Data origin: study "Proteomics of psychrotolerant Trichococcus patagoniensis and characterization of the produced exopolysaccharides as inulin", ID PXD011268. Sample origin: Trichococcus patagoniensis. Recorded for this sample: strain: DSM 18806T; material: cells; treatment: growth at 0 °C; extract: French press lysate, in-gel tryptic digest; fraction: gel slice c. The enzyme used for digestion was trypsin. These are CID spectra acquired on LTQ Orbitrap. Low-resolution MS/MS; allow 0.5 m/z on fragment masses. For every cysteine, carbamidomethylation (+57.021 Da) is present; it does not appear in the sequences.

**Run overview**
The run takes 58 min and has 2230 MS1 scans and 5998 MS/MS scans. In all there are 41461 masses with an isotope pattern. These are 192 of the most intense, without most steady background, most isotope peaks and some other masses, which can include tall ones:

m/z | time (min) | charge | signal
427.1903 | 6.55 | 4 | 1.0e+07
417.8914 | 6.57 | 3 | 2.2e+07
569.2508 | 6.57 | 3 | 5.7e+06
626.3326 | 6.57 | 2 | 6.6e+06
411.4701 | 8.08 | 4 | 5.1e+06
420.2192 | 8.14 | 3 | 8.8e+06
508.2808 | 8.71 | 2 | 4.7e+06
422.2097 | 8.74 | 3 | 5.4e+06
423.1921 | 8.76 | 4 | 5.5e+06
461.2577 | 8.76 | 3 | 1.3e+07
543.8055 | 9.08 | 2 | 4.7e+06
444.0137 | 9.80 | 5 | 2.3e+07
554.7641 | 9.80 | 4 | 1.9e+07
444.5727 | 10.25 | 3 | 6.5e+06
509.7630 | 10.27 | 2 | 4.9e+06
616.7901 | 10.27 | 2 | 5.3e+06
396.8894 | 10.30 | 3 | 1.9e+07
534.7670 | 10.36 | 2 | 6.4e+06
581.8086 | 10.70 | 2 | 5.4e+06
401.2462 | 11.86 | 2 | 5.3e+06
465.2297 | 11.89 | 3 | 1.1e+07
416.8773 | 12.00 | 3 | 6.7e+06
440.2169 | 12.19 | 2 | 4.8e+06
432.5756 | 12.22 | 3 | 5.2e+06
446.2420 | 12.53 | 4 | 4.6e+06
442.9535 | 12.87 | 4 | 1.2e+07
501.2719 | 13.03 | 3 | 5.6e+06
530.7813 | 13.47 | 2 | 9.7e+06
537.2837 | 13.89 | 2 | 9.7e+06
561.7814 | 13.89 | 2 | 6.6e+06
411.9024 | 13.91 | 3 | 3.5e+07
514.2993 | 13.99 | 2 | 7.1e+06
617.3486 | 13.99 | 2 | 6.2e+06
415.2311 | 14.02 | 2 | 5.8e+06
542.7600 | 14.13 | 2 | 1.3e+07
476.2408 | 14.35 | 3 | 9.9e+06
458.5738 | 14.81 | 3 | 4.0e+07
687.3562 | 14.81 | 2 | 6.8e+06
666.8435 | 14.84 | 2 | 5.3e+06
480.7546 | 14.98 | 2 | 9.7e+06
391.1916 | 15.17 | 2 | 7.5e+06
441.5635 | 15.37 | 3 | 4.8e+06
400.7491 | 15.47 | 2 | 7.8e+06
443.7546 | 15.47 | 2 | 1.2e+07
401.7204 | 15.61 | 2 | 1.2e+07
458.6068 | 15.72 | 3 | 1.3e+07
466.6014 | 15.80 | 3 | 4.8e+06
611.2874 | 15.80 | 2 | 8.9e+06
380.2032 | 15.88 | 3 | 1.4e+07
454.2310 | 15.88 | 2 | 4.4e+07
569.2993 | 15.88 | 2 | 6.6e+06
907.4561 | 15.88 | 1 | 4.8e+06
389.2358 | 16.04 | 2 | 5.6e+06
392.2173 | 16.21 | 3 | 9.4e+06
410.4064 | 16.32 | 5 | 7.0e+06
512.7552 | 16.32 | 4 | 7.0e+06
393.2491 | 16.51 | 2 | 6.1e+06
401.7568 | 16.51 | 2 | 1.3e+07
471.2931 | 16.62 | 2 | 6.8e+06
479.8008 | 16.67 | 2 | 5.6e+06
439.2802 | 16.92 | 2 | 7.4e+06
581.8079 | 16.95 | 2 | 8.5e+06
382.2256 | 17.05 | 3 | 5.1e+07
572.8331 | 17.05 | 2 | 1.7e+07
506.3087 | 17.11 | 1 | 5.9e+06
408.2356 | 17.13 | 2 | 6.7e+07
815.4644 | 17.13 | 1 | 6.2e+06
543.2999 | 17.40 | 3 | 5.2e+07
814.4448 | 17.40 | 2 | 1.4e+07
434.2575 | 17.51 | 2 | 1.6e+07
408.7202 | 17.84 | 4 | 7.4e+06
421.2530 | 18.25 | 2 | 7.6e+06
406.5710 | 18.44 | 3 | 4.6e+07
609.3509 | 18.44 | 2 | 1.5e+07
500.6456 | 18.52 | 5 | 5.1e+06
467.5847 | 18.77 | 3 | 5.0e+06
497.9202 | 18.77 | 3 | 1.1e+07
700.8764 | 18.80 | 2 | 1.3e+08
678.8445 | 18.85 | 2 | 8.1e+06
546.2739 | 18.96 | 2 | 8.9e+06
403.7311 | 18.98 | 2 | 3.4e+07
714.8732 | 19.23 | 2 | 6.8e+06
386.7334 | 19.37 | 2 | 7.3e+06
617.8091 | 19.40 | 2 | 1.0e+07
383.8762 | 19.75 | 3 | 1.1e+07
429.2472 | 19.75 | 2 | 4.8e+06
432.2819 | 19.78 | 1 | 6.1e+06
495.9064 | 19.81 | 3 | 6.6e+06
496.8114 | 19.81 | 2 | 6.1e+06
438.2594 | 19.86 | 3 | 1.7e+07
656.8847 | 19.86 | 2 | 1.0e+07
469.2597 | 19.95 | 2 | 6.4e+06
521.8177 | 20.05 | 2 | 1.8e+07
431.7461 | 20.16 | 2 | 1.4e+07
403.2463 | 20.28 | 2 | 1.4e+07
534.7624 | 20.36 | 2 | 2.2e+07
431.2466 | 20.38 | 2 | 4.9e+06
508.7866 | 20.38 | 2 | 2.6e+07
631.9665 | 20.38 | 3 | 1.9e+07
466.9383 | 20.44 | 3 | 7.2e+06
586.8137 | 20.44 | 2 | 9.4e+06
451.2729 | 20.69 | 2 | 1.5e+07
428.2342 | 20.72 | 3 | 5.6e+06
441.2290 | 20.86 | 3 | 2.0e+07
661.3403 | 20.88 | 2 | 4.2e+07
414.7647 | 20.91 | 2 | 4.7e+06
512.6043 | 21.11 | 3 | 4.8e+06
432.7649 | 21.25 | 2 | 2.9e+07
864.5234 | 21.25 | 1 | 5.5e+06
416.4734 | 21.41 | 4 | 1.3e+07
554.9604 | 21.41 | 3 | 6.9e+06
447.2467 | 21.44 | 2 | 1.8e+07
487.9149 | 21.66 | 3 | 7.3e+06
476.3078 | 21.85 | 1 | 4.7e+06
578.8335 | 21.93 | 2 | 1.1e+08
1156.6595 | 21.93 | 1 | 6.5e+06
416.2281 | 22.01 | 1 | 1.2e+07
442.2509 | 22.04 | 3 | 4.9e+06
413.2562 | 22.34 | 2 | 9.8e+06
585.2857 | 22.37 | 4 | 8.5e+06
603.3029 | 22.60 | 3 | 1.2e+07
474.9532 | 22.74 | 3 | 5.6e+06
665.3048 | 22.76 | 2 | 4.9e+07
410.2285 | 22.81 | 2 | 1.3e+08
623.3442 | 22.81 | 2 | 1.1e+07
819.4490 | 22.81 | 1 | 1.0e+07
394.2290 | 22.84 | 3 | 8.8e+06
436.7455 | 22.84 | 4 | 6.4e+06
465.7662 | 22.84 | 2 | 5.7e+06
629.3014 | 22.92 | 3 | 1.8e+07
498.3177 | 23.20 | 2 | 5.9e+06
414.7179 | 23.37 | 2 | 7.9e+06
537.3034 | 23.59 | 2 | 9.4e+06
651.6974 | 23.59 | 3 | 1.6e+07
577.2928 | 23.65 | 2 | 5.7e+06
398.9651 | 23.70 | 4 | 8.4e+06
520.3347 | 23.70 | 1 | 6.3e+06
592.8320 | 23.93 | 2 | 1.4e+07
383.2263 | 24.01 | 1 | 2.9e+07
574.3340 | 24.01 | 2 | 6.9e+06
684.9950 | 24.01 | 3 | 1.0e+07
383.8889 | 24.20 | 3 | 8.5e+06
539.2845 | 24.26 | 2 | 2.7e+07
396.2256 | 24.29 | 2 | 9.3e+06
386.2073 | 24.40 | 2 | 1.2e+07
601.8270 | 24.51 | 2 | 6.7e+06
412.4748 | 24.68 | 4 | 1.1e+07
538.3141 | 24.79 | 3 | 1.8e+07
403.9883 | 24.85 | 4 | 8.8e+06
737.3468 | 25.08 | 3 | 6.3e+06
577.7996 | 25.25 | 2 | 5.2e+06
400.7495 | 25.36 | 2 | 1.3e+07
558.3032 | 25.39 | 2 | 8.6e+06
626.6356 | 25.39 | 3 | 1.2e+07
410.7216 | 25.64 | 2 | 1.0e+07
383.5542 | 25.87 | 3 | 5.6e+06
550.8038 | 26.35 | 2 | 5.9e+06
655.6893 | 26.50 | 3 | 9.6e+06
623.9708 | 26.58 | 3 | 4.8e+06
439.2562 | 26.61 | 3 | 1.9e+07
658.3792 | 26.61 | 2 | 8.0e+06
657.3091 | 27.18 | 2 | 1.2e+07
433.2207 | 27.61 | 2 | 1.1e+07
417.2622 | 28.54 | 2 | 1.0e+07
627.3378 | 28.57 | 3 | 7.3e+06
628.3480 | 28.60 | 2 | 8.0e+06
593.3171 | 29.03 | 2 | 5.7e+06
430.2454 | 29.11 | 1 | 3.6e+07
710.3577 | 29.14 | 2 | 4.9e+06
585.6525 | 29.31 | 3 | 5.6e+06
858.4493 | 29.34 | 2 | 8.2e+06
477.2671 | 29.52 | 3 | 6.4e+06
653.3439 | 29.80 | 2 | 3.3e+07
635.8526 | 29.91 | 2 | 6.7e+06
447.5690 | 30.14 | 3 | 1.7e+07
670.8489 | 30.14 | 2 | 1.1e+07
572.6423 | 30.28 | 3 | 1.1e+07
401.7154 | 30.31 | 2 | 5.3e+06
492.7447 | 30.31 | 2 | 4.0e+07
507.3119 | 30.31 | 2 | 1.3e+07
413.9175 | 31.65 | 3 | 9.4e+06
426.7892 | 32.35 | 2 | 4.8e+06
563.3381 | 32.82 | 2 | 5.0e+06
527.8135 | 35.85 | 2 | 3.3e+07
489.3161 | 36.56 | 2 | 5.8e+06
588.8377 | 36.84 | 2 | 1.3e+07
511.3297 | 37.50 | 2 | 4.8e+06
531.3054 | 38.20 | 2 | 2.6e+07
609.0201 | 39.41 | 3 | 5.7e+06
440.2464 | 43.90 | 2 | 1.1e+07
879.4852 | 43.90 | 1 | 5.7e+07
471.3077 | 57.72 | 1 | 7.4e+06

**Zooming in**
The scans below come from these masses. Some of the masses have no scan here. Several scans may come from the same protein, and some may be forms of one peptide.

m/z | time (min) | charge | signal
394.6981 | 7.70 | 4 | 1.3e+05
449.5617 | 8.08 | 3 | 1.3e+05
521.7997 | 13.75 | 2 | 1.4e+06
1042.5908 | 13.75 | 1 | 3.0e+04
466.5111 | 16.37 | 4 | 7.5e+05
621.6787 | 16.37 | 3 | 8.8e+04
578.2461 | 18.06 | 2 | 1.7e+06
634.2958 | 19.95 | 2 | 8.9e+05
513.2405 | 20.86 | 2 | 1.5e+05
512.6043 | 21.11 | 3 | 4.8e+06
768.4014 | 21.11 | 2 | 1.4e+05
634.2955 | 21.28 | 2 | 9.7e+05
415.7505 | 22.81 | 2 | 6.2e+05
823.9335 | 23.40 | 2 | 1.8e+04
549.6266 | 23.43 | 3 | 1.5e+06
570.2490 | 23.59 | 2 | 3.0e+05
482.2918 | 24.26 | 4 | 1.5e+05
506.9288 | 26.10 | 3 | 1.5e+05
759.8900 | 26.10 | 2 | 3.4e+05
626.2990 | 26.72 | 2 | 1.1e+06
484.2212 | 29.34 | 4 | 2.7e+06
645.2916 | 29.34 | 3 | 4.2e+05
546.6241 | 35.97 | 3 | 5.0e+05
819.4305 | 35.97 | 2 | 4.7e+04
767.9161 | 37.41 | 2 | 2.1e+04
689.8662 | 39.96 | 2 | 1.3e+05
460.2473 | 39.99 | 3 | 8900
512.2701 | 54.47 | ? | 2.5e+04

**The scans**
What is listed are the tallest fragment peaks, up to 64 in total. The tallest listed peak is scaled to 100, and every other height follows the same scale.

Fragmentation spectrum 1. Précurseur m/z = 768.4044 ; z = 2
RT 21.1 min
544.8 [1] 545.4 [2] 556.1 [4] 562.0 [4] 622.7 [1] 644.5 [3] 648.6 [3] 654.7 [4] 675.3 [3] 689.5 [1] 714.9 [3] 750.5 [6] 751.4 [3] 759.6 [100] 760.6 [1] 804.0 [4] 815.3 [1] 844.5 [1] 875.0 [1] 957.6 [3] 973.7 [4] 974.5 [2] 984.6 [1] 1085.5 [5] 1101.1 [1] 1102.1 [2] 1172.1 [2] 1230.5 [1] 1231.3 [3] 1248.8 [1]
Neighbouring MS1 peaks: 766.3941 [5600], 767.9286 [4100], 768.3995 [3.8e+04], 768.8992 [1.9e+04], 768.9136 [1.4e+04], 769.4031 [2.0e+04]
Peptide candidates:
* QQGHQIEAVGAELR (confidence 90%)
From: Ketol-acid reductoisomerase (NADP(+)) (ilvC, A0A2T5IKW6)
Peak labels:
544.8 [1] [none] 545.4 [2] [none] 556.1 [4] [none] 562.0 [4] [none] 622.7 [1] [none] 644.5 [3] [y6] 648.6 [3] [none] 654.7 [4] [none] 675.3 [3] [b6-NH3] 689.5 [1] [none] 714.9 [3] [none] 750.5 [6] [none] 751.4 [3] [none] 759.6 [100] [prec-H2O²⁺] 760.6 [1] [none] 804.0 [4] [none] 815.3 [1] [none] 844.5 [1] [none] 875.0 [1] [none] 957.6 [3] [y9] 973.7 [4] [b9-H2O] 974.5 [2] [none] 984.6 [1] [none] 1085.5 [5] [y10] 1101.1 [1] [none] 1102.1 [2] [none] 1172.1 [2] [none] 1230.5 [1] [none] 1231.3 [3] [none] 1248.8 [1] [none]

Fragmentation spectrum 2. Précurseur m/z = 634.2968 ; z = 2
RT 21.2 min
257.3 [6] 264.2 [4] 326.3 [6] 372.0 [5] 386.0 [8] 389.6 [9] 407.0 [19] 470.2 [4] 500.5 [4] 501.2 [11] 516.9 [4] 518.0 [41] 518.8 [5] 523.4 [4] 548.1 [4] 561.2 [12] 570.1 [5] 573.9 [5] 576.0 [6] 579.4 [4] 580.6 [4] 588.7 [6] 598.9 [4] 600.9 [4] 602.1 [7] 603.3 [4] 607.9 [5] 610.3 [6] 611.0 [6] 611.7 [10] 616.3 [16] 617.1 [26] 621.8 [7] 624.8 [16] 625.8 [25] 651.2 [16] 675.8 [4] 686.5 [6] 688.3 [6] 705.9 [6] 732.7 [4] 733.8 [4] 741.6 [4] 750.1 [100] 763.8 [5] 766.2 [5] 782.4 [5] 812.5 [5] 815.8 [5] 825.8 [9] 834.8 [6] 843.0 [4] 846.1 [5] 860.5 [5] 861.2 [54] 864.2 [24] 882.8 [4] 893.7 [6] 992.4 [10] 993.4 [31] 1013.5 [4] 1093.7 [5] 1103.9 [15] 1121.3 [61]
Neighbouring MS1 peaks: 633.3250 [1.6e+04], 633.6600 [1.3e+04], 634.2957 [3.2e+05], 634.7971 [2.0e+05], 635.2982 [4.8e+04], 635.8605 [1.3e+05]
Peptide candidates:
* KM(ox)MPFVNEQQ (confidence 65%)
* KMM(ox)PFVNEQQ (confidence 35%)
The fragments leave the site open.
From: Ketol-acid reductoisomerase (NADP(+)) (ilvC, A0A2T5IKW6)
Peak labels for the first candidate:
257.3 [6] [none] 264.2 [4] [none] 326.3 [6] [none] 372.0 [5] [none] 386.0 [8] [y3-H2O] 389.6 [9] [none] 407.0 [19] [b3] 470.2 [4] [none] 500.5 [4] [none] 501.2 [11] [none] 516.9 [4] [none] 518.0 [41] [y4] 518.8 [5] [y4 13C] 523.4 [4] [none] 548.1 [4] [none] 561.2 [12] [b9²⁺] 570.1 [5] [none] 573.9 [5] [none] 576.0 [6] [none] 579.4 [4] [none] 580.6 [4] [none] 588.7 [6] [none] 598.9 [4] [none] 600.9 [4] [none] 602.1 [7] [none] 603.3 [4] [none] 607.9 [5] [none] 610.3 [6] [none] 611.0 [6] [none] 611.7 [10] [none] 616.3 [16] [none] 617.1 [26] [y5] 621.8 [7] [none] 624.8 [16] [none] 625.8 [25] [none] 651.2 [16] [b5] 675.8 [4] [none] 686.5 [6] [none] 688.3 [6] [none] 705.9 [6] [none] 732.7 [4] [none] 733.8 [4] [none] 741.6 [4] [none] 750.1 [100] [b6] 763.8 [5] [none] 766.2 [5] [none] 782.4 [5] [none] 812.5 [5] [none] 815.8 [5] [none] 825.8 [9] [none] 834.8 [6] [none] 843.0 [4] [none] 846.1 [5] [none] 860.5 [5] [none] 861.2 [54] [y7] 864.2 [24] [b7] 882.8 [4] [none] 893.7 [6] [none] 992.4 [10] [y8] 993.4 [31] [b8] 1013.5 [4] [none] 1093.7 [5] [none] 1103.9 [15] [none] 1121.3 [61] [b9]

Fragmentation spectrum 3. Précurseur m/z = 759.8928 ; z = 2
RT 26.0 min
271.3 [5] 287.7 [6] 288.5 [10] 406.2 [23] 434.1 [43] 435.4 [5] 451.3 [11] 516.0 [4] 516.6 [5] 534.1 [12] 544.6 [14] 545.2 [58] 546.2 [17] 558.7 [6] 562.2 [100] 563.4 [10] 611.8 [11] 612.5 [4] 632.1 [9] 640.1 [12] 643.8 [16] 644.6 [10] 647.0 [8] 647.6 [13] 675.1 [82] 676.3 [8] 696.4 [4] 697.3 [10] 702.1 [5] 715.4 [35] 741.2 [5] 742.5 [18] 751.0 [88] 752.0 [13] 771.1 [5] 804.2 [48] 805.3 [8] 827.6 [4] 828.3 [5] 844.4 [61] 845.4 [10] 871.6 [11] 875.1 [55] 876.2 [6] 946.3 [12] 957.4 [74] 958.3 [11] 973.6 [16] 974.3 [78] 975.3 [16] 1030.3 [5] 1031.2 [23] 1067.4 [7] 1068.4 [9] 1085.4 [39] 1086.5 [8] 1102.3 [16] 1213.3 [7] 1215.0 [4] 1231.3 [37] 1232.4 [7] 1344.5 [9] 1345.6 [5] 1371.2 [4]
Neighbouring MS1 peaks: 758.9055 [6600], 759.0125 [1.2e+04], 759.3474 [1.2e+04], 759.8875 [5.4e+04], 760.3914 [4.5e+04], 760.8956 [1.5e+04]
Peptide candidates:
* (pyro)-QQGHQIEAVGAELR (confidence 99%)
From: Ketol-acid reductoisomerase (NADP(+)) (ilvC, A0A2T5IKW6)
Peak labels:
271.3 [5] [none] 287.7 [6] [none] 288.5 [10] [none] 406.2 [23] [a4] 434.1 [43] [b4] 435.4 [5] [none] 451.3 [11] [none] 516.0 [4] [none] 516.6 [5] [none] 534.1 [12] [a5] 544.6 [14] [none] 545.2 [58] [y5] 546.2 [17] [y5 13C] 558.7 [6] [none] 562.2 [100] [b5] 563.4 [10] [none] 611.8 [11] [y11²⁺] 612.5 [4] [none] 632.1 [9] [none] 640.1 [12] [y12²⁺] 643.8 [16] [none] 644.6 [10] [none] 647.0 [8] [a6] 647.6 [13] [none] 675.1 [82] [b6] 676.3 [8] [none] 696.4 [4] [none] 697.3 [10] [y7-H2O] 702.1 [5] [none] 715.4 [35] [y7] 741.2 [5] [none] 742.5 [18] [none] 751.0 [88] [prec-H2O²⁺] 752.0 [13] [none] 771.1 [5] [none] 804.2 [48] [b7] 805.3 [8] [b7 13C] 827.6 [4] [none] 828.3 [5] [none] 844.4 [61] [y8] 845.4 [10] [y8 13C] 871.6 [11] [none] 875.1 [55] [b8] 876.2 [6] [b8 13C] 946.3 [12] [a9] 957.4 [74] [y9] 958.3 [11] [y9 13C] 973.6 [16] [none] 974.3 [78] [b9] 975.3 [16] [b9 13C] 1030.3 [5] [none] 1031.2 [23] [b10] 1067.4 [7] [y10-H2O] 1068.4 [9] [y10-NH3] 1085.4 [39] [y10] 1086.5 [8] [y10 13C] 1102.3 [16] [b11] 1213.3 [7] [b12-H2O] 1215.0 [4] [none] 1231.3 [37] [b12] 1232.4 [7] [b12 13C] 1344.5 [9] [b13] 1345.6 [5] [b13 13C] 1371.2 [4] [none]

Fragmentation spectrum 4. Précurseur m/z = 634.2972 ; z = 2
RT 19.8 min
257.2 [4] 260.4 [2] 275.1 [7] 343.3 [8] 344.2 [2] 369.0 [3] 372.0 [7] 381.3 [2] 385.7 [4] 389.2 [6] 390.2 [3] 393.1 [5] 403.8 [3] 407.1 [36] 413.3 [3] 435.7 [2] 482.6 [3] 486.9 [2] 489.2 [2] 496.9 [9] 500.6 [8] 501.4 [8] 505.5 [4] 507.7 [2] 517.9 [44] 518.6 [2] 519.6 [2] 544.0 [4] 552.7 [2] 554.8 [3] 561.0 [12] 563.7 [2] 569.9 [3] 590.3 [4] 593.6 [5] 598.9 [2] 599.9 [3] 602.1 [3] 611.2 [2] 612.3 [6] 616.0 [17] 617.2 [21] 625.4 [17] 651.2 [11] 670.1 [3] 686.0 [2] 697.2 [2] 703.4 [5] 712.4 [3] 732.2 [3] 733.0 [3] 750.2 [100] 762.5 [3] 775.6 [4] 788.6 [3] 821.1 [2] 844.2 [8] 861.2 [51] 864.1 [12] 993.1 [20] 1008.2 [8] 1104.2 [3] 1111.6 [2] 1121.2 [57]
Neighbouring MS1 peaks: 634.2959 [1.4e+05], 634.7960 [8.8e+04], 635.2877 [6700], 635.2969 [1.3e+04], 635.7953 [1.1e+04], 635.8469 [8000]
Peptide candidates:
* KMM(ox)PFVNEQQ (confidence 95%)
From: Ketol-acid reductoisomerase (NADP(+)) (ilvC, A0A2T5IKW6)
Peak labels:
257.2 [4] [none] 260.4 [2] [none] 275.1 [7] [y2] 343.3 [8] [none] 344.2 [2] [none] 369.0 [3] [none] 372.0 [7] [none] 381.3 [2] [none] 385.7 [4] [none] 389.2 [6] [none] 390.2 [3] [none] 393.1 [5] [none] 403.8 [3] [none] 407.1 [36] [b3] 413.3 [3] [none] 435.7 [2] [none] 482.6 [3] [none] 486.9 [2] [none] 489.2 [2] [none] 496.9 [9] [b8²⁺] 500.6 [8] [none] 501.4 [8] [none] 505.5 [4] [none] 507.7 [2] [none] 517.9 [44] [y4] 518.6 [2] [none] 519.6 [2] [none] 544.0 [4] [none] 552.7 [2] [none] 554.8 [3] [none] 561.0 [12] [b9²⁺ or y9-H2O²⁺] 563.7 [2] [none] 569.9 [3] [none] 590.3 [4] [none] 593.6 [5] [none] 598.9 [2] [none] 599.9 [3] [none] 602.1 [3] [none] 611.2 [2] [none] 612.3 [6] [none] 616.0 [17] [none] 617.2 [21] [y5] 625.4 [17] [prec-H2O²⁺] 651.2 [11] [b5] 670.1 [3] [none] 686.0 [2] [none] 697.2 [2] [none] 703.4 [5] [none] 712.4 [3] [none] 732.2 [3] [b6-H2O] 733.0 [3] [none] 750.2 [100] [b6] 762.5 [3] [none] 775.6 [4] [none] 788.6 [3] [none] 821.1 [2] [none] 844.2 [8] [y7-NH3] 861.2 [51] [y7] 864.1 [12] [b7] 993.1 [20] [b8] 1008.2 [8] [y8] 1104.2 [3] [none] 1111.6 [2] [none] 1121.2 [57] [b9]

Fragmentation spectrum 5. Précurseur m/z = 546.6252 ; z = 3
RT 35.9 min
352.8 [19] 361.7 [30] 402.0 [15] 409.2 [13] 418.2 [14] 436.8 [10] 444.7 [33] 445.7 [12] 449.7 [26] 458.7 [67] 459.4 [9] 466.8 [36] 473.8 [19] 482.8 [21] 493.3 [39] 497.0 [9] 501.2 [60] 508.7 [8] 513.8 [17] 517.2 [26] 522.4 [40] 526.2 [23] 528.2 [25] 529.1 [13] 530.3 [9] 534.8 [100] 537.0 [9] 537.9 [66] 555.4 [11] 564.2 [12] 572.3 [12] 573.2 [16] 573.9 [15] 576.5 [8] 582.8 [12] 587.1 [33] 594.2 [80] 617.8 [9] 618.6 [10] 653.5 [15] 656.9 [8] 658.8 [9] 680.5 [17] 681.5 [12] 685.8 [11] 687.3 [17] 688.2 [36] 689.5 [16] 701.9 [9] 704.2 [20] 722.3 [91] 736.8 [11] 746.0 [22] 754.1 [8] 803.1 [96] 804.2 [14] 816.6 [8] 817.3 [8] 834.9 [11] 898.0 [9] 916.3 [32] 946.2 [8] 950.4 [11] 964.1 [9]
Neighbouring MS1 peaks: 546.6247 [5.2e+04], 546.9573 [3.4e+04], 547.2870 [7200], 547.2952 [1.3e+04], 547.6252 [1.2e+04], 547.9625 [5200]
Peptide candidates:
* MKDVLTDIQTGAFAK (confidence 99%)
From: Ketol-acid reductoisomerase (NADP(+)) (ilvC, A0A2T5IKW6)
Peak labels:
352.8 [19] [none] 361.7 [30] [y7²⁺] 402.0 [15] [b7²⁺] 409.2 [13] [none] 418.2 [14] [y8²⁺ or y4-H2O] 436.8 [10] [none] 444.7 [33] [none] 445.7 [12] [none] 449.7 [26] [none] 458.7 [67] [b8²⁺] 459.4 [9] [none] 466.8 [36] [none] 473.8 [19] [none] 482.8 [21] [none] 493.3 [39] [y5] 497.0 [9] [none] 501.2 [60] [none] 508.7 [8] [none] 513.8 [17] [none] 517.2 [26] [none] 522.4 [40] [b9²⁺] 526.2 [23] [y10²⁺] 528.2 [25] [none] 529.1 [13] [none] 530.3 [9] [none] 534.8 [100] [none] 537.0 [9] [none] 537.9 [66] [none] 555.4 [11] [none] 564.2 [12] [none] 572.3 [12] [none] 573.2 [16] [b10²⁺] 573.9 [15] [none] 576.5 [8] [none] 582.8 [12] [y11²⁺] 587.1 [33] [b5] 594.2 [80] [y6] 617.8 [9] [none] 618.6 [10] [none] 653.5 [15] [none] 656.9 [8] [none] 658.8 [9] [none] 680.5 [17] [none] 681.5 [12] [none] 685.8 [11] [none] 687.3 [17] [none] 688.2 [36] [b6] 689.5 [16] [none] 701.9 [9] [none] 704.2 [20] [none] 722.3 [91] [y7] 736.8 [11] [none] 746.0 [22] [none] 754.1 [8] [y14²⁺] 803.1 [96] [b7] 804.2 [14] [b7 13C] 816.6 [8] [none] 817.3 [8] [y8-H2O] 834.9 [11] [none] 898.0 [9] [none] 916.3 [32] [b8] 946.2 [8] [none] 950.4 [11] [y9] 964.1 [9] [none]

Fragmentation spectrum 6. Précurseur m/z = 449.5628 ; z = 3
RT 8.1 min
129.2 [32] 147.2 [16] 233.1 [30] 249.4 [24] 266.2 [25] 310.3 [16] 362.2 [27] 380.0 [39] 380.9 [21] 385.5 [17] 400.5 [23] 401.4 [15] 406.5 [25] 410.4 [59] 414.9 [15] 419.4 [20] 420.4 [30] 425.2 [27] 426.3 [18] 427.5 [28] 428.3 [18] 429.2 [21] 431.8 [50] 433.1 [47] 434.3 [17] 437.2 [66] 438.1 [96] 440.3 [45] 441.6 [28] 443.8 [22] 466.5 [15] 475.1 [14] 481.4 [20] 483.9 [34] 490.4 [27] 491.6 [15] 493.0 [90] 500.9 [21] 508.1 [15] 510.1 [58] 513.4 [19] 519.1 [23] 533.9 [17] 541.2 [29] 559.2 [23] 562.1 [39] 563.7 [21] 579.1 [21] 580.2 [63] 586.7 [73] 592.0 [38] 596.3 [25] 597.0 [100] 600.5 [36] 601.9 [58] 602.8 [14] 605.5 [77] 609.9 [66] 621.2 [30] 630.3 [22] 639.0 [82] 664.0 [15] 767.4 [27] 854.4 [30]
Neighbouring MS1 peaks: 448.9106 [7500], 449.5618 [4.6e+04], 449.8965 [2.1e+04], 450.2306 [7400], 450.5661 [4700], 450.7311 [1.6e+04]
Peptide candidates:
* HQNISKEEAYK (confidence 99%)
From: Oligopeptide transport system ATP-binding protein (C8U37_10837, A0A2T5IKZ8)
Peak labels:
129.2 [32] [none] 147.2 [16] [none] 233.1 [30] [none] 249.4 [24] [none] 266.2 [25] [none] 310.3 [16] [none] 362.2 [27] [none] 380.0 [39] [b3] 380.9 [21] [none] 385.5 [17] [none] 400.5 [23] [none] 401.4 [15] [none] 406.5 [25] [none] 410.4 [59] [none] 414.9 [15] [none] 419.4 [20] [none] 420.4 [30] [none] 425.2 [27] [none] 426.3 [18] [none] 427.5 [28] [y7²⁺] 428.3 [18] [none] 429.2 [21] [none] 431.8 [50] [none] 433.1 [47] [none] 434.3 [17] [none] 437.2 [66] [none] 438.1 [96] [none] 440.3 [45] [none] 441.6 [28] [none] 443.8 [22] [prec-H2O³⁺] 466.5 [15] [none] 475.1 [14] [none] 481.4 [20] [none] 483.9 [34] [b8²⁺ or y8²⁺] 490.4 [27] [none] 491.6 [15] [none] 493.0 [90] [none] 500.9 [21] [none] 508.1 [15] [none] 510.1 [58] [y4] 513.4 [19] [none] 519.1 [23] [b9²⁺] 533.9 [17] [none] 541.2 [29] [y9²⁺] 559.2 [23] [none] 562.1 [39] [none] 563.7 [21] [none] 579.1 [21] [none] 580.2 [63] [b5] 586.7 [73] [none] 592.0 [38] [none] 596.3 [25] [none] 597.0 [100] [none] 600.5 [36] [b10²⁺] 601.9 [58] [none] 602.8 [14] [none] 605.5 [77] [y10²⁺] 609.9 [66] [none] 621.2 [30] [none] 630.3 [22] [none] 639.0 [82] [y5] 664.0 [15] [none] 767.4 [27] [y6] 854.4 [30] [y7]

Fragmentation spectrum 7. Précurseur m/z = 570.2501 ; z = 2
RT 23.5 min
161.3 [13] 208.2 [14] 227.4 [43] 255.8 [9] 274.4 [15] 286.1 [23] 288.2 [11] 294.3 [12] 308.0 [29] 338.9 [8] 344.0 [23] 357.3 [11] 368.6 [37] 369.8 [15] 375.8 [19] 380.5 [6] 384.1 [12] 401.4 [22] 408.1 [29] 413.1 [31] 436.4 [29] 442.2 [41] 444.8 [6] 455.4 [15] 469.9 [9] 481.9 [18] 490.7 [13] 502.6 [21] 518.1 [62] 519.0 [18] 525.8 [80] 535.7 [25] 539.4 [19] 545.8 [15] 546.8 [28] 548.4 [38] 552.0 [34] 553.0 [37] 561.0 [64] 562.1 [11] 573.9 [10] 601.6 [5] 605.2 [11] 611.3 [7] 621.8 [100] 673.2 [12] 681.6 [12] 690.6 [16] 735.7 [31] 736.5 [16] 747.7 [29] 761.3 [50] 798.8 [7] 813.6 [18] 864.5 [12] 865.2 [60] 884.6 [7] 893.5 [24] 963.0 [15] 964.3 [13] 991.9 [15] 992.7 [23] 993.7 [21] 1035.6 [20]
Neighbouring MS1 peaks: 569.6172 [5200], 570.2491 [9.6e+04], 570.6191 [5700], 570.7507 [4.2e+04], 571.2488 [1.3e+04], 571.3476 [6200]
Peptide candidates:
* M(ox)MPFVNEQQ (confidence 70%)
* MM(ox)PFVNEQQ (confidence 25%)
The fragments leave the site open.
From: Ketol-acid reductoisomerase (NADP(+)) (ilvC, A0A2T5IKW6)
Peak labels for the first candidate:
161.3 [13] [none] 208.2 [14] [none] 227.4 [43] [none] 255.8 [9] [none] 274.4 [15] [none] 286.1 [23] [none] 288.2 [11] [none] 294.3 [12] [none] 308.0 [29] [none] 338.9 [8] [none] 344.0 [23] [none] 357.3 [11] [none] 368.6 [37] [none] 369.8 [15] [none] 375.8 [19] [b3] 380.5 [6] [none] 384.1 [12] [none] 401.4 [22] [none] 408.1 [29] [none] 413.1 [31] [none] 436.4 [29] [none] 442.2 [41] [none] 444.8 [6] [none] 455.4 [15] [none] 469.9 [9] [none] 481.9 [18] [none] 490.7 [13] [none] 502.6 [21] [none] 518.1 [62] [y4] 519.0 [18] [y4 13C] 525.8 [80] [none] 535.7 [25] [none] 539.4 [19] [none] 545.8 [15] [none] 546.8 [28] [none] 548.4 [38] [none] 552.0 [34] [none] 553.0 [37] [none] 561.0 [64] [prec-H2O²⁺] 562.1 [11] [none] 573.9 [10] [none] 601.6 [5] [none] 605.2 [11] [none] 611.3 [7] [none] 621.8 [100] [none] 673.2 [12] [none] 681.6 [12] [none] 690.6 [16] [none] 735.7 [31] [none] 736.5 [16] [none] 747.7 [29] [none] 761.3 [50] [none] 798.8 [7] [none] 813.6 [18] [none] 864.5 [12] [none] 865.2 [60] [b7] 884.6 [7] [none] 893.5 [24] [none] 963.0 [15] [none] 964.3 [13] [none] 991.9 [15] [none] 992.7 [23] [none] 993.7 [21] [none] 1035.6 [20] [none]

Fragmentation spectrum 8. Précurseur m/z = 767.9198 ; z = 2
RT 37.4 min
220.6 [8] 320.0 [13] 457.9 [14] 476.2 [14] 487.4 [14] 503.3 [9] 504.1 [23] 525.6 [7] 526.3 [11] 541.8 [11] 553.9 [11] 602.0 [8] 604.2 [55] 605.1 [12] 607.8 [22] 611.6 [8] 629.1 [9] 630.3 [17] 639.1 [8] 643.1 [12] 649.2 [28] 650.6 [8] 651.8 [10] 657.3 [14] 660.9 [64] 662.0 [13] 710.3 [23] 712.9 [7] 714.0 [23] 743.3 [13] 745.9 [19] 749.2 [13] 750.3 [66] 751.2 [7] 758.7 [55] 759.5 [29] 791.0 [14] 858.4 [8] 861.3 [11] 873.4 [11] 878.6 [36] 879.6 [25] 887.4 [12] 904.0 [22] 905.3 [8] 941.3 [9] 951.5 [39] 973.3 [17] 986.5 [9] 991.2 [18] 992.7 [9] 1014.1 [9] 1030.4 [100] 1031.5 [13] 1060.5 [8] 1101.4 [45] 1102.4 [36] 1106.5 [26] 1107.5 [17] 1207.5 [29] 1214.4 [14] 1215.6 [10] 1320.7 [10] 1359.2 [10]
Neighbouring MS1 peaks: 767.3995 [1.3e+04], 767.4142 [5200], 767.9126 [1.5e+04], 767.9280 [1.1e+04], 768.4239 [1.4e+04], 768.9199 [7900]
Peptide candidates:
* DVLTDIQTGAFAKR (confidence 99%)
From: Ketol-acid reductoisomerase (NADP(+)) (ilvC, A0A2T5IKW6)
Peak labels:
220.6 [8] [none] 320.0 [13] [none] 457.9 [14] [none] 476.2 [14] [none] 487.4 [14] [none] 503.3 [9] [y4-H2O] 504.1 [23] [none] 525.6 [7] [none] 526.3 [11] [b5-H2O] 541.8 [11] [none] 553.9 [11] [y10²⁺] 602.0 [8] [none] 604.2 [55] [y11²⁺] 605.1 [12] [none] 607.8 [22] [none] 611.6 [8] [none] 629.1 [9] [none] 630.3 [17] [none] 639.1 [8] [b6-H2O] 643.1 [12] [none] 649.2 [28] [y6] 650.6 [8] [none] 651.8 [10] [none] 657.3 [14] [b6] 660.9 [64] [y12²⁺] 662.0 [13] [none] 710.3 [23] [y13²⁺] 712.9 [7] [none] 714.0 [23] [none] 743.3 [13] [none] 745.9 [19] [none] 749.2 [13] [none] 750.3 [66] [y7] 751.2 [7] [y7 13C] 758.7 [55] [prec-H2O²⁺] 759.5 [29] [none] 791.0 [14] [none] 858.4 [8] [a8] 861.3 [11] [y8-NH3] 873.4 [11] [none] 878.6 [36] [y8] 879.6 [25] [y8 13C] 887.4 [12] [none] 904.0 [22] [none] 905.3 [8] [none] 941.3 [9] [none] 951.5 [39] [none] 973.3 [17] [none] 986.5 [9] [none] 991.2 [18] [none] 992.7 [9] [none] 1014.1 [9] [none] 1030.4 [100] [none] 1031.5 [13] [none] 1060.5 [8] [none] 1101.4 [45] [none] 1102.4 [36] [none] 1106.5 [26] [y10] 1107.5 [17] [y10 13C] 1207.5 [29] [y11] 1214.4 [14] [b12-H2O] 1215.6 [10] [none] 1320.7 [10] [y12] 1359.2 [10] [none]

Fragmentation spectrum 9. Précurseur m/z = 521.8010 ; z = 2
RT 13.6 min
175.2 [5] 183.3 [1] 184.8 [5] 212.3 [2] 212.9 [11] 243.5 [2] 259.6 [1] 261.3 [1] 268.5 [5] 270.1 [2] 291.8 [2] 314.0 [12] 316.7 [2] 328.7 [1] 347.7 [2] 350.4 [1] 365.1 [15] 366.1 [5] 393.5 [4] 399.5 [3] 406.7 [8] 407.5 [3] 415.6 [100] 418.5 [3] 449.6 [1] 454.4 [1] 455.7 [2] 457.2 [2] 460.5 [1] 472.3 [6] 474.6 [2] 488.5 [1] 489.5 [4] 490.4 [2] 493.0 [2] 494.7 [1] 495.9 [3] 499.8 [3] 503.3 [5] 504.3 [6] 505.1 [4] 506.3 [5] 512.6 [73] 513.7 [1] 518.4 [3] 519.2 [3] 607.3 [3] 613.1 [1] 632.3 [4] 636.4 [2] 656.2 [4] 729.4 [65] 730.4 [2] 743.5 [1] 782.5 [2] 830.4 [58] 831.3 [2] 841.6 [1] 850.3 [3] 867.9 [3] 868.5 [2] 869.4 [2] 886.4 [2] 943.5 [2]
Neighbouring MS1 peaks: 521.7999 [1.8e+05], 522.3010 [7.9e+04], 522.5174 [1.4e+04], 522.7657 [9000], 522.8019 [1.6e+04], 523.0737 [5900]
Peptide candidates:
* VITPDVKDR (confidence 99%)
From: Ketol-acid reductoisomerase (NADP(+)) (ilvC, A0A2T5IKW6)
Peak labels:
175.2 [5] [y1] 183.3 [1] [none] 184.8 [5] [none] 212.3 [2] [none] 212.9 [11] [b2] 243.5 [2] [none] 259.6 [1] [none] 261.3 [1] [none] 268.5 [5] [none] 270.1 [2] [none] 291.8 [2] [none] 314.0 [12] [b3] 316.7 [2] [none] 328.7 [1] [none] 347.7 [2] [none] 350.4 [1] [none] 365.1 [15] [y6²⁺] 366.1 [5] [none] 393.5 [4] [none] 399.5 [3] [none] 406.7 [8] [y7-H2O²⁺] 407.5 [3] [none] 415.6 [100] [y7²⁺] 418.5 [3] [none] 449.6 [1] [none] 454.4 [1] [none] 455.7 [2] [none] 457.2 [2] [none] 460.5 [1] [none] 472.3 [6] [y8²⁺] 474.6 [2] [none] 488.5 [1] [none] 489.5 [4] [none] 490.4 [2] [none] 493.0 [2] [none] 494.7 [1] [none] 495.9 [3] [none] 499.8 [3] [none] 503.3 [5] [none] 504.3 [6] [none] 505.1 [4] [none] 506.3 [5] [none] 512.6 [73] [prec-H2O²⁺] 513.7 [1] [none] 518.4 [3] [none] 519.2 [3] [none] 607.3 [3] [b6-H2O] 613.1 [1] [none] 632.3 [4] [y5] 636.4 [2] [none] 656.2 [4] [none] 729.4 [65] [y6] 730.4 [2] [y6 13C] 743.5 [1] [none] 782.5 [2] [none] 830.4 [58] [y7] 831.3 [2] [y7 13C] 841.6 [1] [none] 850.3 [3] [b8-H2O] 867.9 [3] [none] 868.5 [2] [none] 869.4 [2] [none] 886.4 [2] [none] 943.5 [2] [none]

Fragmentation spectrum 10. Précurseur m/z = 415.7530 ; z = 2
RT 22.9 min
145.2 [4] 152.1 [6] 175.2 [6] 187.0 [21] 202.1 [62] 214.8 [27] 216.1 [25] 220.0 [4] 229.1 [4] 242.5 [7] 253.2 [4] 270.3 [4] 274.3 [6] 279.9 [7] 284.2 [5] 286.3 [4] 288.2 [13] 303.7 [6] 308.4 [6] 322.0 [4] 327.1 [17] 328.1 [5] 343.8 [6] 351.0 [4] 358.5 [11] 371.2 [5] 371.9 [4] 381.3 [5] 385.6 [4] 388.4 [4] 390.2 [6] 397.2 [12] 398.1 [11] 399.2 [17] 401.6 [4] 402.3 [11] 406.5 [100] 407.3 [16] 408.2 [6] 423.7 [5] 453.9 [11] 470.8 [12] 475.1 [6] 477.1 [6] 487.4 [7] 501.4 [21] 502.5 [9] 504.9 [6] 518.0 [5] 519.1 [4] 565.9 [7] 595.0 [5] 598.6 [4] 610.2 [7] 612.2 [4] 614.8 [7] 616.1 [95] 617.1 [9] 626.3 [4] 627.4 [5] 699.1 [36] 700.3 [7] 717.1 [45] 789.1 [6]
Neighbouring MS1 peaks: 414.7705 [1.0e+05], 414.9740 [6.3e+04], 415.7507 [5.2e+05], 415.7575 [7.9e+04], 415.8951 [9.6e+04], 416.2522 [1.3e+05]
Peptide candidates: no confident match

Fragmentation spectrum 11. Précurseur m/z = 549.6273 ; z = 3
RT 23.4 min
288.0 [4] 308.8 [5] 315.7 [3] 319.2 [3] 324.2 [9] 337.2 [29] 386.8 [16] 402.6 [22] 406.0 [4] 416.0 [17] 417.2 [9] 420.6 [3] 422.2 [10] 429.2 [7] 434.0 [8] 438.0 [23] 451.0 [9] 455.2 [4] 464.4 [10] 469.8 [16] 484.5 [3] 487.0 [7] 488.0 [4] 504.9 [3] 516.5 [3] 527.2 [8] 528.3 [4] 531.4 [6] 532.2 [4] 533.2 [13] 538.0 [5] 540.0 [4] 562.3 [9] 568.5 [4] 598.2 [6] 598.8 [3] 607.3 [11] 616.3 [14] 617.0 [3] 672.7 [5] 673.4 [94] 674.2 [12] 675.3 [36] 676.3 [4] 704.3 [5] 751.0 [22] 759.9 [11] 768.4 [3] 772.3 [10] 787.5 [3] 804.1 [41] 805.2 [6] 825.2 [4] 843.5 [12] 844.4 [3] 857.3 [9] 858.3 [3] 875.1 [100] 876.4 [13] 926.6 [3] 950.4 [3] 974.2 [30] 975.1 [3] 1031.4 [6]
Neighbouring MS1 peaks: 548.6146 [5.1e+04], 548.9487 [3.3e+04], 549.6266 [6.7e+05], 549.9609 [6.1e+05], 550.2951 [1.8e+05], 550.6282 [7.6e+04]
Relative to scan 3, this peptide measures about 128.09 Da heavier. Recurring here: scan 3's b4, b5, b6, b7, b8, b9 and b10. Shifted by that mass, divided by the ion's charge: that scan's y5 to 673.4 (y6 here), y7 to 843.5 (y8 here), y12²⁺ to 704.3 (y13²⁺ here).
Peptide candidates:
* (pyro)-QQGHQIEAVGAELRK (confidence 99%)
From: Ketol-acid reductoisomerase (NADP(+)) (ilvC, A0A2T5IKW6)
Peak labels:
288.0 [4] [none] 308.8 [5] [none] 315.7 [3] [none] 319.2 [3] [none] 324.2 [9] [none] 337.2 [29] [y6²⁺] 386.8 [16] [y7²⁺] 402.6 [22] [b7²⁺] 406.0 [4] [none] 416.0 [17] [y3 or b4-H2O] 417.2 [9] [none] 420.6 [3] [none] 422.2 [10] [y8²⁺] 429.2 [7] [none] 434.0 [8] [b4] 438.0 [23] [b8²⁺] 451.0 [9] [y12³⁺] 455.2 [4] [none] 464.4 [10] [none] 469.8 [16] [y13³⁺] 484.5 [3] [none] 487.0 [7] [none] 488.0 [4] [none] 504.9 [3] [none] 516.5 [3] [none] 527.2 [8] [y4-H2O] 528.3 [4] [none] 531.4 [6] [none] 532.2 [4] [none] 533.2 [13] [none] 538.0 [5] [none] 540.0 [4] [none] 562.3 [9] [b5] 568.5 [4] [none] 598.2 [6] [none] 598.8 [3] [none] 607.3 [11] [y11²⁺ or b12-H2O²⁺] 616.3 [14] [y5 or b12²⁺] 617.0 [3] [none] 672.7 [5] [b13²⁺] 673.4 [94] [y6] 674.2 [12] [y6 13C] 675.3 [36] [b6] 676.3 [4] [b6 13C] 704.3 [5] [y13²⁺] 751.0 [22] [b14²⁺] 759.9 [11] [none] 768.4 [3] [y14²⁺] 772.3 [10] [y7] 787.5 [3] [none] 804.1 [41] [b7] 805.2 [6] [b7 13C] 825.2 [4] [none] 843.5 [12] [y8] 844.4 [3] [y8 13C] 857.3 [9] [b8-H2O] 858.3 [3] [none] 875.1 [100] [b8] 876.4 [13] [none] 926.6 [3] [none] 950.4 [3] [none] 974.2 [30] [b9] 975.1 [3] [b9 13C] 1031.4 [6] [b10]

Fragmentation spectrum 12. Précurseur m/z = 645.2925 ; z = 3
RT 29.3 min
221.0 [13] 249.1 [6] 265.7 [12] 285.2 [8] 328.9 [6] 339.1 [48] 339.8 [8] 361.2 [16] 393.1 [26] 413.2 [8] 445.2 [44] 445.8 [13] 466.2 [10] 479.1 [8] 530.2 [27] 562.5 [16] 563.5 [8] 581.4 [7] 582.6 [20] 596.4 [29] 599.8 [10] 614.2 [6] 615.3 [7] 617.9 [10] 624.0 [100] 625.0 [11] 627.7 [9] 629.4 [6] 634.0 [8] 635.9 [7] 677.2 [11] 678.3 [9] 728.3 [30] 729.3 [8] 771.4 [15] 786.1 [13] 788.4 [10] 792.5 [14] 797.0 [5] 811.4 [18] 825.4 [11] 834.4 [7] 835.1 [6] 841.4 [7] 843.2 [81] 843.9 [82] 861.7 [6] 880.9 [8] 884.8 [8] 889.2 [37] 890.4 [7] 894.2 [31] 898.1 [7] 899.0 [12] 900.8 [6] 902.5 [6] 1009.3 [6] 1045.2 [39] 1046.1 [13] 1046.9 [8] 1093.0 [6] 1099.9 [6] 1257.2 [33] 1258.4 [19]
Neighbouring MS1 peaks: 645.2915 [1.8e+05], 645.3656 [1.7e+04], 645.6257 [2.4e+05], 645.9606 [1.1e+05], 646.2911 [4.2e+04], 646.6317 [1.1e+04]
Peptide candidates:
* FTDDYKAGFPDFHAM(ox)R (confidence 99%)
From: Ketol-acid reductoisomerase (NADP(+)) (ilvC, A0A2T5IKW6)
Peak labels:
221.0 [13] [a2] 249.1 [6] [b2] 265.7 [12] [y4²⁺] 285.2 [8] [none] 328.9 [6] [none] 339.1 [48] [y5²⁺] 339.8 [8] [none] 361.2 [16] [none] 393.1 [26] [y3] 413.2 [8] [none] 445.2 [44] [y7²⁺] 445.8 [13] [none] 466.2 [10] [none] 479.1 [8] [b4] 530.2 [27] [y4] 562.5 [16] [y14³⁺ or b10-H2O²⁺] 563.5 [8] [none] 581.4 [7] [none] 582.6 [20] [y10²⁺] 596.4 [29] [y15³⁺] 599.8 [10] [none] 614.2 [6] [a5] 615.3 [7] [none] 617.9 [10] [none] 624.0 [100] [b5-H2O] 625.0 [11] [b5-H2O 13C] 627.7 [9] [none] 629.4 [6] [b11²⁺] 634.0 [8] [none] 635.9 [7] [none] 677.2 [11] [y5] 678.3 [9] [none] 728.3 [30] [y12²⁺] 729.3 [8] [none] 771.4 [15] [b13²⁺] 786.1 [13] [y13²⁺] 788.4 [10] [none] 792.5 [14] [none] 797.0 [5] [none] 811.4 [18] [none] 825.4 [11] [none] 834.4 [7] [y14-H2O²⁺] 835.1 [6] [none] 841.4 [7] [b7] 843.2 [81] [y14²⁺] 843.9 [82] [none] 861.7 [6] [none] 880.9 [8] [none] 884.8 [8] [y15-H2O²⁺] 889.2 [37] [y7] 890.4 [7] [y7 13C] 894.2 [31] [y15²⁺] 898.1 [7] [b8] 899.0 [12] [none] 900.8 [6] [none] 902.5 [6] [none] 1009.3 [6] [none] 1045.2 [39] [b9] 1046.1 [13] [b9 13C] 1046.9 [8] [none] 1093.0 [6] [none] 1099.9 [6] [none] 1257.2 [33] [b11] 1258.4 [19] [none]

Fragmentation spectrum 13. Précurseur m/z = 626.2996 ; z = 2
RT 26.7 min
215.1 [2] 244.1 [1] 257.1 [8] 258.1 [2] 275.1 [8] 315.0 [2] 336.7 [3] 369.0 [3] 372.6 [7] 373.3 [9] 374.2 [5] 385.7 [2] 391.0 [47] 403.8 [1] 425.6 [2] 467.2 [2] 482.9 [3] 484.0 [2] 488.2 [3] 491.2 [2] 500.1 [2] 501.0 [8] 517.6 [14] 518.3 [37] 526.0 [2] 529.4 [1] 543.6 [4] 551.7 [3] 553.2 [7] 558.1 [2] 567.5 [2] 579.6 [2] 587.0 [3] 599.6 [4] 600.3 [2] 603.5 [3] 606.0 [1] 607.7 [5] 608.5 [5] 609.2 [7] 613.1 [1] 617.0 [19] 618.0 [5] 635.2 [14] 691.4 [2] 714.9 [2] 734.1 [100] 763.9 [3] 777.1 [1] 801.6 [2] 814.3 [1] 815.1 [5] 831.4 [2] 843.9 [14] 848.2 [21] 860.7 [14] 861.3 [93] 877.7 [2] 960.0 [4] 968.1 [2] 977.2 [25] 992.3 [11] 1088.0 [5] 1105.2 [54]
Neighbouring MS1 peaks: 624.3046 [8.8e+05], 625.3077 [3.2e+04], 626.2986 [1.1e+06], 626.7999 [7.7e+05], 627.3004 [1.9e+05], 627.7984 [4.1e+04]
Compared with scan 4, this peptide measures about 16.00 Da lighter. The peaks in common include scan 4's y2, y4 and y7. Moved by the same mass: that scan's b3 to 391.0, b5 to 635.2, b6 to 734.1, b7 to 848.2, b8 to 977.2.
Peptide candidates:
* KMMPFVNEQQ (confidence 99%)
From: Ketol-acid reductoisomerase (NADP(+)) (ilvC, A0A2T5IKW6)
Peak labels:
215.1 [2] [none] 244.1 [1] [none] 257.1 [8] [y2-H2O] 258.1 [2] [none] 275.1 [8] [y2] 315.0 [2] [none] 336.7 [3] [none] 369.0 [3] [none] 372.6 [7] [none] 373.3 [9] [none] 374.2 [5] [none] 385.7 [2] [none] 391.0 [47] [b3] 403.8 [1] [none] 425.6 [2] [none] 467.2 [2] [none] 482.9 [3] [none] 484.0 [2] [none] 488.2 [3] [b4] 491.2 [2] [none] 500.1 [2] [none] 501.0 [8] [y4-NH3] 517.6 [14] [none] 518.3 [37] [y4] 526.0 [2] [none] 529.4 [1] [none] 543.6 [4] [none] 551.7 [3] [none] 553.2 [7] [none] 558.1 [2] [none] 567.5 [2] [none] 579.6 [2] [none] 587.0 [3] [none] 599.6 [4] [none] 600.3 [2] [none] 603.5 [3] [none] 606.0 [1] [none] 607.7 [5] [none] 608.5 [5] [none] 609.2 [7] [none] 613.1 [1] [none] 617.0 [19] [none] 618.0 [5] [none] 635.2 [14] [b5] 691.4 [2] [none] 714.9 [2] [none] 734.1 [100] [b6] 763.9 [3] [none] 777.1 [1] [none] 801.6 [2] [none] 814.3 [1] [none] 815.1 [5] [none] 831.4 [2] [b7-NH3] 843.9 [14] [none] 848.2 [21] [b7] 860.7 [14] [none] 861.3 [93] [y7] 877.7 [2] [none] 960.0 [4] [none] 968.1 [2] [none] 977.2 [25] [b8] 992.3 [11] [y8] 1088.0 [5] [none] 1105.2 [54] [b9]

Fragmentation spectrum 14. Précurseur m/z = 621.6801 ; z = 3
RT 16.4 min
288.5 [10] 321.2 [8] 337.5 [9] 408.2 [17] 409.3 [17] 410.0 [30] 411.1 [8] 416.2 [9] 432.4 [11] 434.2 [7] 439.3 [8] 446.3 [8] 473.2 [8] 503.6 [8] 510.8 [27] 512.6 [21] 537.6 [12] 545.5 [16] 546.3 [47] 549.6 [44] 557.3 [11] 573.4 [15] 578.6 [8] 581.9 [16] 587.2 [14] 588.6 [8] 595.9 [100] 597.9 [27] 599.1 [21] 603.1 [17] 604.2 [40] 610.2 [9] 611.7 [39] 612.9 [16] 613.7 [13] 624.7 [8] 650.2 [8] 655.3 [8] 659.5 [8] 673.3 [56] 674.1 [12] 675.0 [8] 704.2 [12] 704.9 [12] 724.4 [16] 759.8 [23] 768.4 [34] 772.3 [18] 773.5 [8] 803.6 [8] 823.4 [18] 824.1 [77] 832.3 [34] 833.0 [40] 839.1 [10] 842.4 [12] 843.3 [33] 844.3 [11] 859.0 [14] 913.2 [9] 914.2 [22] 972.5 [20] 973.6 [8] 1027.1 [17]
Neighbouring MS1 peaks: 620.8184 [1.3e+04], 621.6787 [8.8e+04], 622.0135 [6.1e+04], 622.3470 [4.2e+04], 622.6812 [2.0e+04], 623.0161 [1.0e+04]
Relative to scan 11, this peptide measures about 216.16 Da heavier. Shared peaks include scan 11's y6, y7, y8, y13²⁺ and y14²⁺. Moved by the same mass, divided by the ion's charge: scan 11's b4 to 650.2 (b6 here), b7²⁺ to 510.8 (b9²⁺ here), b8²⁺ to 546.3 (b10²⁺ here), b14²⁺ to 859.0 (b16²⁺ here).
Peptide candidates:
* AKQQGHQIEAVGAELRK (confidence 99%)
From: Ketol-acid reductoisomerase (NADP(+)) (ilvC, A0A2T5IKW6)
Peak labels:
288.5 [10] [none] 321.2 [8] [none] 337.5 [9] [none] 408.2 [17] [none] 409.3 [17] [none] 410.0 [30] [none] 411.1 [8] [none] 416.2 [9] [y3] 432.4 [11] [none] 434.2 [7] [none] 439.3 [8] [none] 446.3 [8] [b8²⁺] 473.2 [8] [none] 503.6 [8] [none] 510.8 [27] [b9²⁺] 512.6 [21] [none] 537.6 [12] [none] 545.5 [16] [none] 546.3 [47] [b10²⁺] 549.6 [44] [none] 557.3 [11] [none] 573.4 [15] [none] 578.6 [8] [none] 581.9 [16] [none] 587.2 [14] [none] 588.6 [8] [none] 595.9 [100] [b11²⁺] 597.9 [27] [none] 599.1 [21] [none] 603.1 [17] [none] 604.2 [40] [none] 610.2 [9] [none] 611.7 [39] [none] 612.9 [16] [none] 613.7 [13] [none] 624.7 [8] [b12²⁺] 650.2 [8] [b6] 655.3 [8] [y6-H2O] 659.5 [8] [none] 673.3 [56] [y6] 674.1 [12] [y6 13C] 675.0 [8] [none] 704.2 [12] [y13²⁺] 704.9 [12] [none] 724.4 [16] [b14²⁺] 759.8 [23] [none] 768.4 [34] [y14²⁺] 772.3 [18] [y7] 773.5 [8] [y7 13C] 803.6 [8] [none] 823.4 [18] [none] 824.1 [77] [none] 832.3 [34] [y15²⁺] 833.0 [40] [none] 839.1 [10] [none] 842.4 [12] [none] 843.3 [33] [y8] 844.3 [11] [y8 13C] 859.0 [14] [b16²⁺] 913.2 [9] [none] 914.2 [22] [none] 972.5 [20] [y9] 973.6 [8] [y9 13C] 1027.1 [17] [none]

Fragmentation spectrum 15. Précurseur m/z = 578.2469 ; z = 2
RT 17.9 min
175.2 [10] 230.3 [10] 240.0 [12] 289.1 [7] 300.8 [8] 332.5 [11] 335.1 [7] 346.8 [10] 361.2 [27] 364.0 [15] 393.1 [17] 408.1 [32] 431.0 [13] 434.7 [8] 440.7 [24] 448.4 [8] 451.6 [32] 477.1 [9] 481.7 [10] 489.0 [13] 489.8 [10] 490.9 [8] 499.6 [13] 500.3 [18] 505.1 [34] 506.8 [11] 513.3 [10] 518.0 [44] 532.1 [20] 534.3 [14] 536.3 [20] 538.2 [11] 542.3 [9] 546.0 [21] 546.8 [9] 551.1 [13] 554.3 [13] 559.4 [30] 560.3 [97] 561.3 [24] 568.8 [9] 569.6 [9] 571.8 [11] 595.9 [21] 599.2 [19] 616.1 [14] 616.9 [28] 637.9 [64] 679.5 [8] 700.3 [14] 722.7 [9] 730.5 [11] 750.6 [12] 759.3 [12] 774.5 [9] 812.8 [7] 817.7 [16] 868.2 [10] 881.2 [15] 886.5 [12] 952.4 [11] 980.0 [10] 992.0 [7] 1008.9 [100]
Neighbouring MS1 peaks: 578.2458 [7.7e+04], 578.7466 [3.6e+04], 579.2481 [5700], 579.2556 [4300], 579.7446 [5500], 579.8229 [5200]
Relative to scan 4, this peptide measures about 112.10 Da lighter. The peaks in common include scan 4's y4 and y5. Shifted by that mass: that scan's b6 to 637.9 (b5 here), b8 to 881.2 (b7 here).
Peptide candidates:
* M(ox)M(ox)PFVNEQQ (confidence 80%)
From: Ketol-acid reductoisomerase (NADP(+)) (ilvC, A0A2T5IKW6), if the peptide is right
Peak labels:
175.2 [10] [none] 230.3 [10] [none] 240.0 [12] [none] 289.1 [7] [none] 300.8 [8] [none] 332.5 [11] [none] 335.1 [7] [none] 346.8 [10] [none] 361.2 [27] [none] 364.0 [15] [a3] 393.1 [17] [none] 408.1 [32] [none] 431.0 [13] [none] 434.7 [8] [none] 440.7 [24] [none] 448.4 [8] [none] 451.6 [32] [none] 477.1 [9] [none] 481.7 [10] [none] 489.0 [13] [none] 489.8 [10] [none] 490.9 [8] [none] 499.6 [13] [none] 500.3 [18] [none] 505.1 [34] [none] 506.8 [11] [none] 513.3 [10] [none] 518.0 [44] [y4] 532.1 [20] [none] 534.3 [14] [none] 536.3 [20] [none] 538.2 [11] [none] 542.3 [9] [none] 546.0 [21] [none] 546.8 [9] [none] 551.1 [13] [none] 554.3 [13] [none] 559.4 [30] [none] 560.3 [97] [none] 561.3 [24] [none] 568.8 [9] [none] 569.6 [9] [none] 571.8 [11] [none] 595.9 [21] [none] 599.2 [19] [none] 616.1 [14] [none] 616.9 [28] [y5] 637.9 [64] [b5] 679.5 [8] [none] 700.3 [14] [none] 722.7 [9] [none] 730.5 [11] [none] 750.6 [12] [none] 759.3 [12] [none] 774.5 [9] [none] 812.8 [7] [none] 817.7 [16] [none] 868.2 [10] [none] 881.2 [15] [b7] 886.5 [12] [none] 952.4 [11] [none] 980.0 [10] [none] 992.0 [7] [b8-NH3] 1008.9 [100] [none]

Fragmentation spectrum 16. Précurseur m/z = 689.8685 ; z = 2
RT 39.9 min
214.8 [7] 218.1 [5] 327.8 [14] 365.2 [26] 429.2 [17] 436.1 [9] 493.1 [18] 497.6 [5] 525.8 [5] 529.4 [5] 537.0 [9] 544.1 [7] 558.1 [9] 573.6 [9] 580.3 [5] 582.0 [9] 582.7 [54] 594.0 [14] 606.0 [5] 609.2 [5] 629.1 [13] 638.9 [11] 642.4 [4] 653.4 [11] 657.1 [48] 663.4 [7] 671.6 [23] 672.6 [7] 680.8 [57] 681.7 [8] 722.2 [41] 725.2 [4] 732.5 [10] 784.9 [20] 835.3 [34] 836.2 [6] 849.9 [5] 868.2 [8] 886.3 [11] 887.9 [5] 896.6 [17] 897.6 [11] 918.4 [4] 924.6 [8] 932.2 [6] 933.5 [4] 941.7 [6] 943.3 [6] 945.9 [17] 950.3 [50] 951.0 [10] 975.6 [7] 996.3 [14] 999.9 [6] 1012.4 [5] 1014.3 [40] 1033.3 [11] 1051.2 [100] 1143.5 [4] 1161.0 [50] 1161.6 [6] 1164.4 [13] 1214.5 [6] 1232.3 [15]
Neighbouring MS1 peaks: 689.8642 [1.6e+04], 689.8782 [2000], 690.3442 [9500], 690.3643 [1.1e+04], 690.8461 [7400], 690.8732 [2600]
Against scan 8, the neutral mass is about 156.10 Da lighter. Recurring here: that scan's b6. Shifted by that mass: that scan's y6 to 493.1 (y5 here), y7 to 594.0 (y6 here), y8 to 722.2 (y7 here), y10 to 950.3 (y9 here), y11 to 1051.2 (y10 here).
Peptide candidates:
* DVLTDIQTGAFAK (confidence 99%)
From: Ketol-acid reductoisomerase (NADP(+)) (ilvC, A0A2T5IKW6)
Peak labels:
214.8 [7] [b2] 218.1 [5] [y2] 327.8 [14] [b3] 365.2 [26] [y3] 429.2 [17] [b4] 436.1 [9] [y4] 493.1 [18] [y5] 497.6 [5] [none] 525.8 [5] [none] 529.4 [5] [none] 537.0 [9] [none] 544.1 [7] [b5] 558.1 [9] [none] 573.6 [9] [none] 580.3 [5] [none] 582.0 [9] [none] 582.7 [54] [y11²⁺] 594.0 [14] [y6] 606.0 [5] [none] 609.2 [5] [none] 629.1 [13] [none] 638.9 [11] [none] 642.4 [4] [none] 653.4 [11] [none] 657.1 [48] [b6] 663.4 [7] [none] 671.6 [23] [none] 672.6 [7] [none] 680.8 [57] [prec-H2O²⁺] 681.7 [8] [none] 722.2 [41] [y7] 725.2 [4] [none] 732.5 [10] [none] 784.9 [20] [none] 835.3 [34] [y8] 836.2 [6] [y8 13C] 849.9 [5] [none] 868.2 [8] [b8-H2O] 886.3 [11] [b8] 887.9 [5] [none] 896.6 [17] [none] 897.6 [11] [none] 918.4 [4] [none] 924.6 [8] [none] 932.2 [6] [y9-H2O] 933.5 [4] [none] 941.7 [6] [none] 943.3 [6] [b9] 945.9 [17] [none] 950.3 [50] [y9] 951.0 [10] [none] 975.6 [7] [none] 996.3 [14] [b10-H2O] 999.9 [6] [none] 1012.4 [5] [none] 1014.3 [40] [b10] 1033.3 [11] [y10-H2O] 1051.2 [100] [y10] 1143.5 [4] [b11-H2O] 1161.0 [50] [none] 1161.6 [6] [none] 1164.4 [13] [y11] 1214.5 [6] [b12-H2O] 1232.3 [15] [b12]

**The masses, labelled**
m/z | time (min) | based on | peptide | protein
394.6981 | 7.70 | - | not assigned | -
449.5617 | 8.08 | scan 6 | HQNISKEEAYK | Oligopeptide transport system ATP-binding protein (A0A2T5IKZ8)
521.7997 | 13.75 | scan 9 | VITPDVKDR | ilvC
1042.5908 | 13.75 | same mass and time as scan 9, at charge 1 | VITPDVKDR | ilvC
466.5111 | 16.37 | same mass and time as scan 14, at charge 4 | AKQQGHQIEAVGAELRK | ilvC
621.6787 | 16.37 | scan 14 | AKQQGHQIEAVGAELRK | ilvC
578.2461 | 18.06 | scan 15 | M(ox)M(ox)PFVNEQQ (uncertain) | ilvC, if the peptide is right
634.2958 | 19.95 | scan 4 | KMM(ox)PFVNEQQ | ilvC
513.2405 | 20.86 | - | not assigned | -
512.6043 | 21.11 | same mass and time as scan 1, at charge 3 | QQGHQIEAVGAELR | ilvC
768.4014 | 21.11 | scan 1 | QQGHQIEAVGAELR | ilvC
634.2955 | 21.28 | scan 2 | KM(ox)MPFVNEQQ (site uncertain) | ilvC
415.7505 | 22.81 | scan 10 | not assigned | -
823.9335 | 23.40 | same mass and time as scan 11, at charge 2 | (pyro)-QQGHQIEAVGAELRK | ilvC
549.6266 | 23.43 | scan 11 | (pyro)-QQGHQIEAVGAELRK | ilvC
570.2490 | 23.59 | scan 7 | M(ox)MPFVNEQQ (site uncertain) | ilvC
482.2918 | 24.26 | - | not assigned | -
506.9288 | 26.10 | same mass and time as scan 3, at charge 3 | (pyro)-QQGHQIEAVGAELR | ilvC
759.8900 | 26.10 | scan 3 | (pyro)-QQGHQIEAVGAELR | ilvC
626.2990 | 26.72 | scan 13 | KMMPFVNEQQ | ilvC
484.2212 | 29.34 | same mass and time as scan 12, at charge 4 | FTDDYKAGFPDFHAM(ox)R | ilvC
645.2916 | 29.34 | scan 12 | FTDDYKAGFPDFHAM(ox)R | ilvC
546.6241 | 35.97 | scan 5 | MKDVLTDIQTGAFAK | ilvC
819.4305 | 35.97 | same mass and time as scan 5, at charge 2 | MKDVLTDIQTGAFAK | ilvC
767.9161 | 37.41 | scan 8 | DVLTDIQTGAFAKR | ilvC
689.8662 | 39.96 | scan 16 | DVLTDIQTGAFAK | ilvC
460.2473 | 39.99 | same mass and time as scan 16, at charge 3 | DVLTDIQTGAFAK | ilvC
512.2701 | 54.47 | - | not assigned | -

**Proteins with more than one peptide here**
- Scans 1, 2, 3, 4, 5, 7, 8, 9, 11, 12, 13, 14 and 16: 10 peptides of Ketol-acid reductoisomerase (NADP(+)) (ilvC, A0A2T5IKW6). These scans cover residues 265-331 of its 331 residues. Scan 15 may belong here too.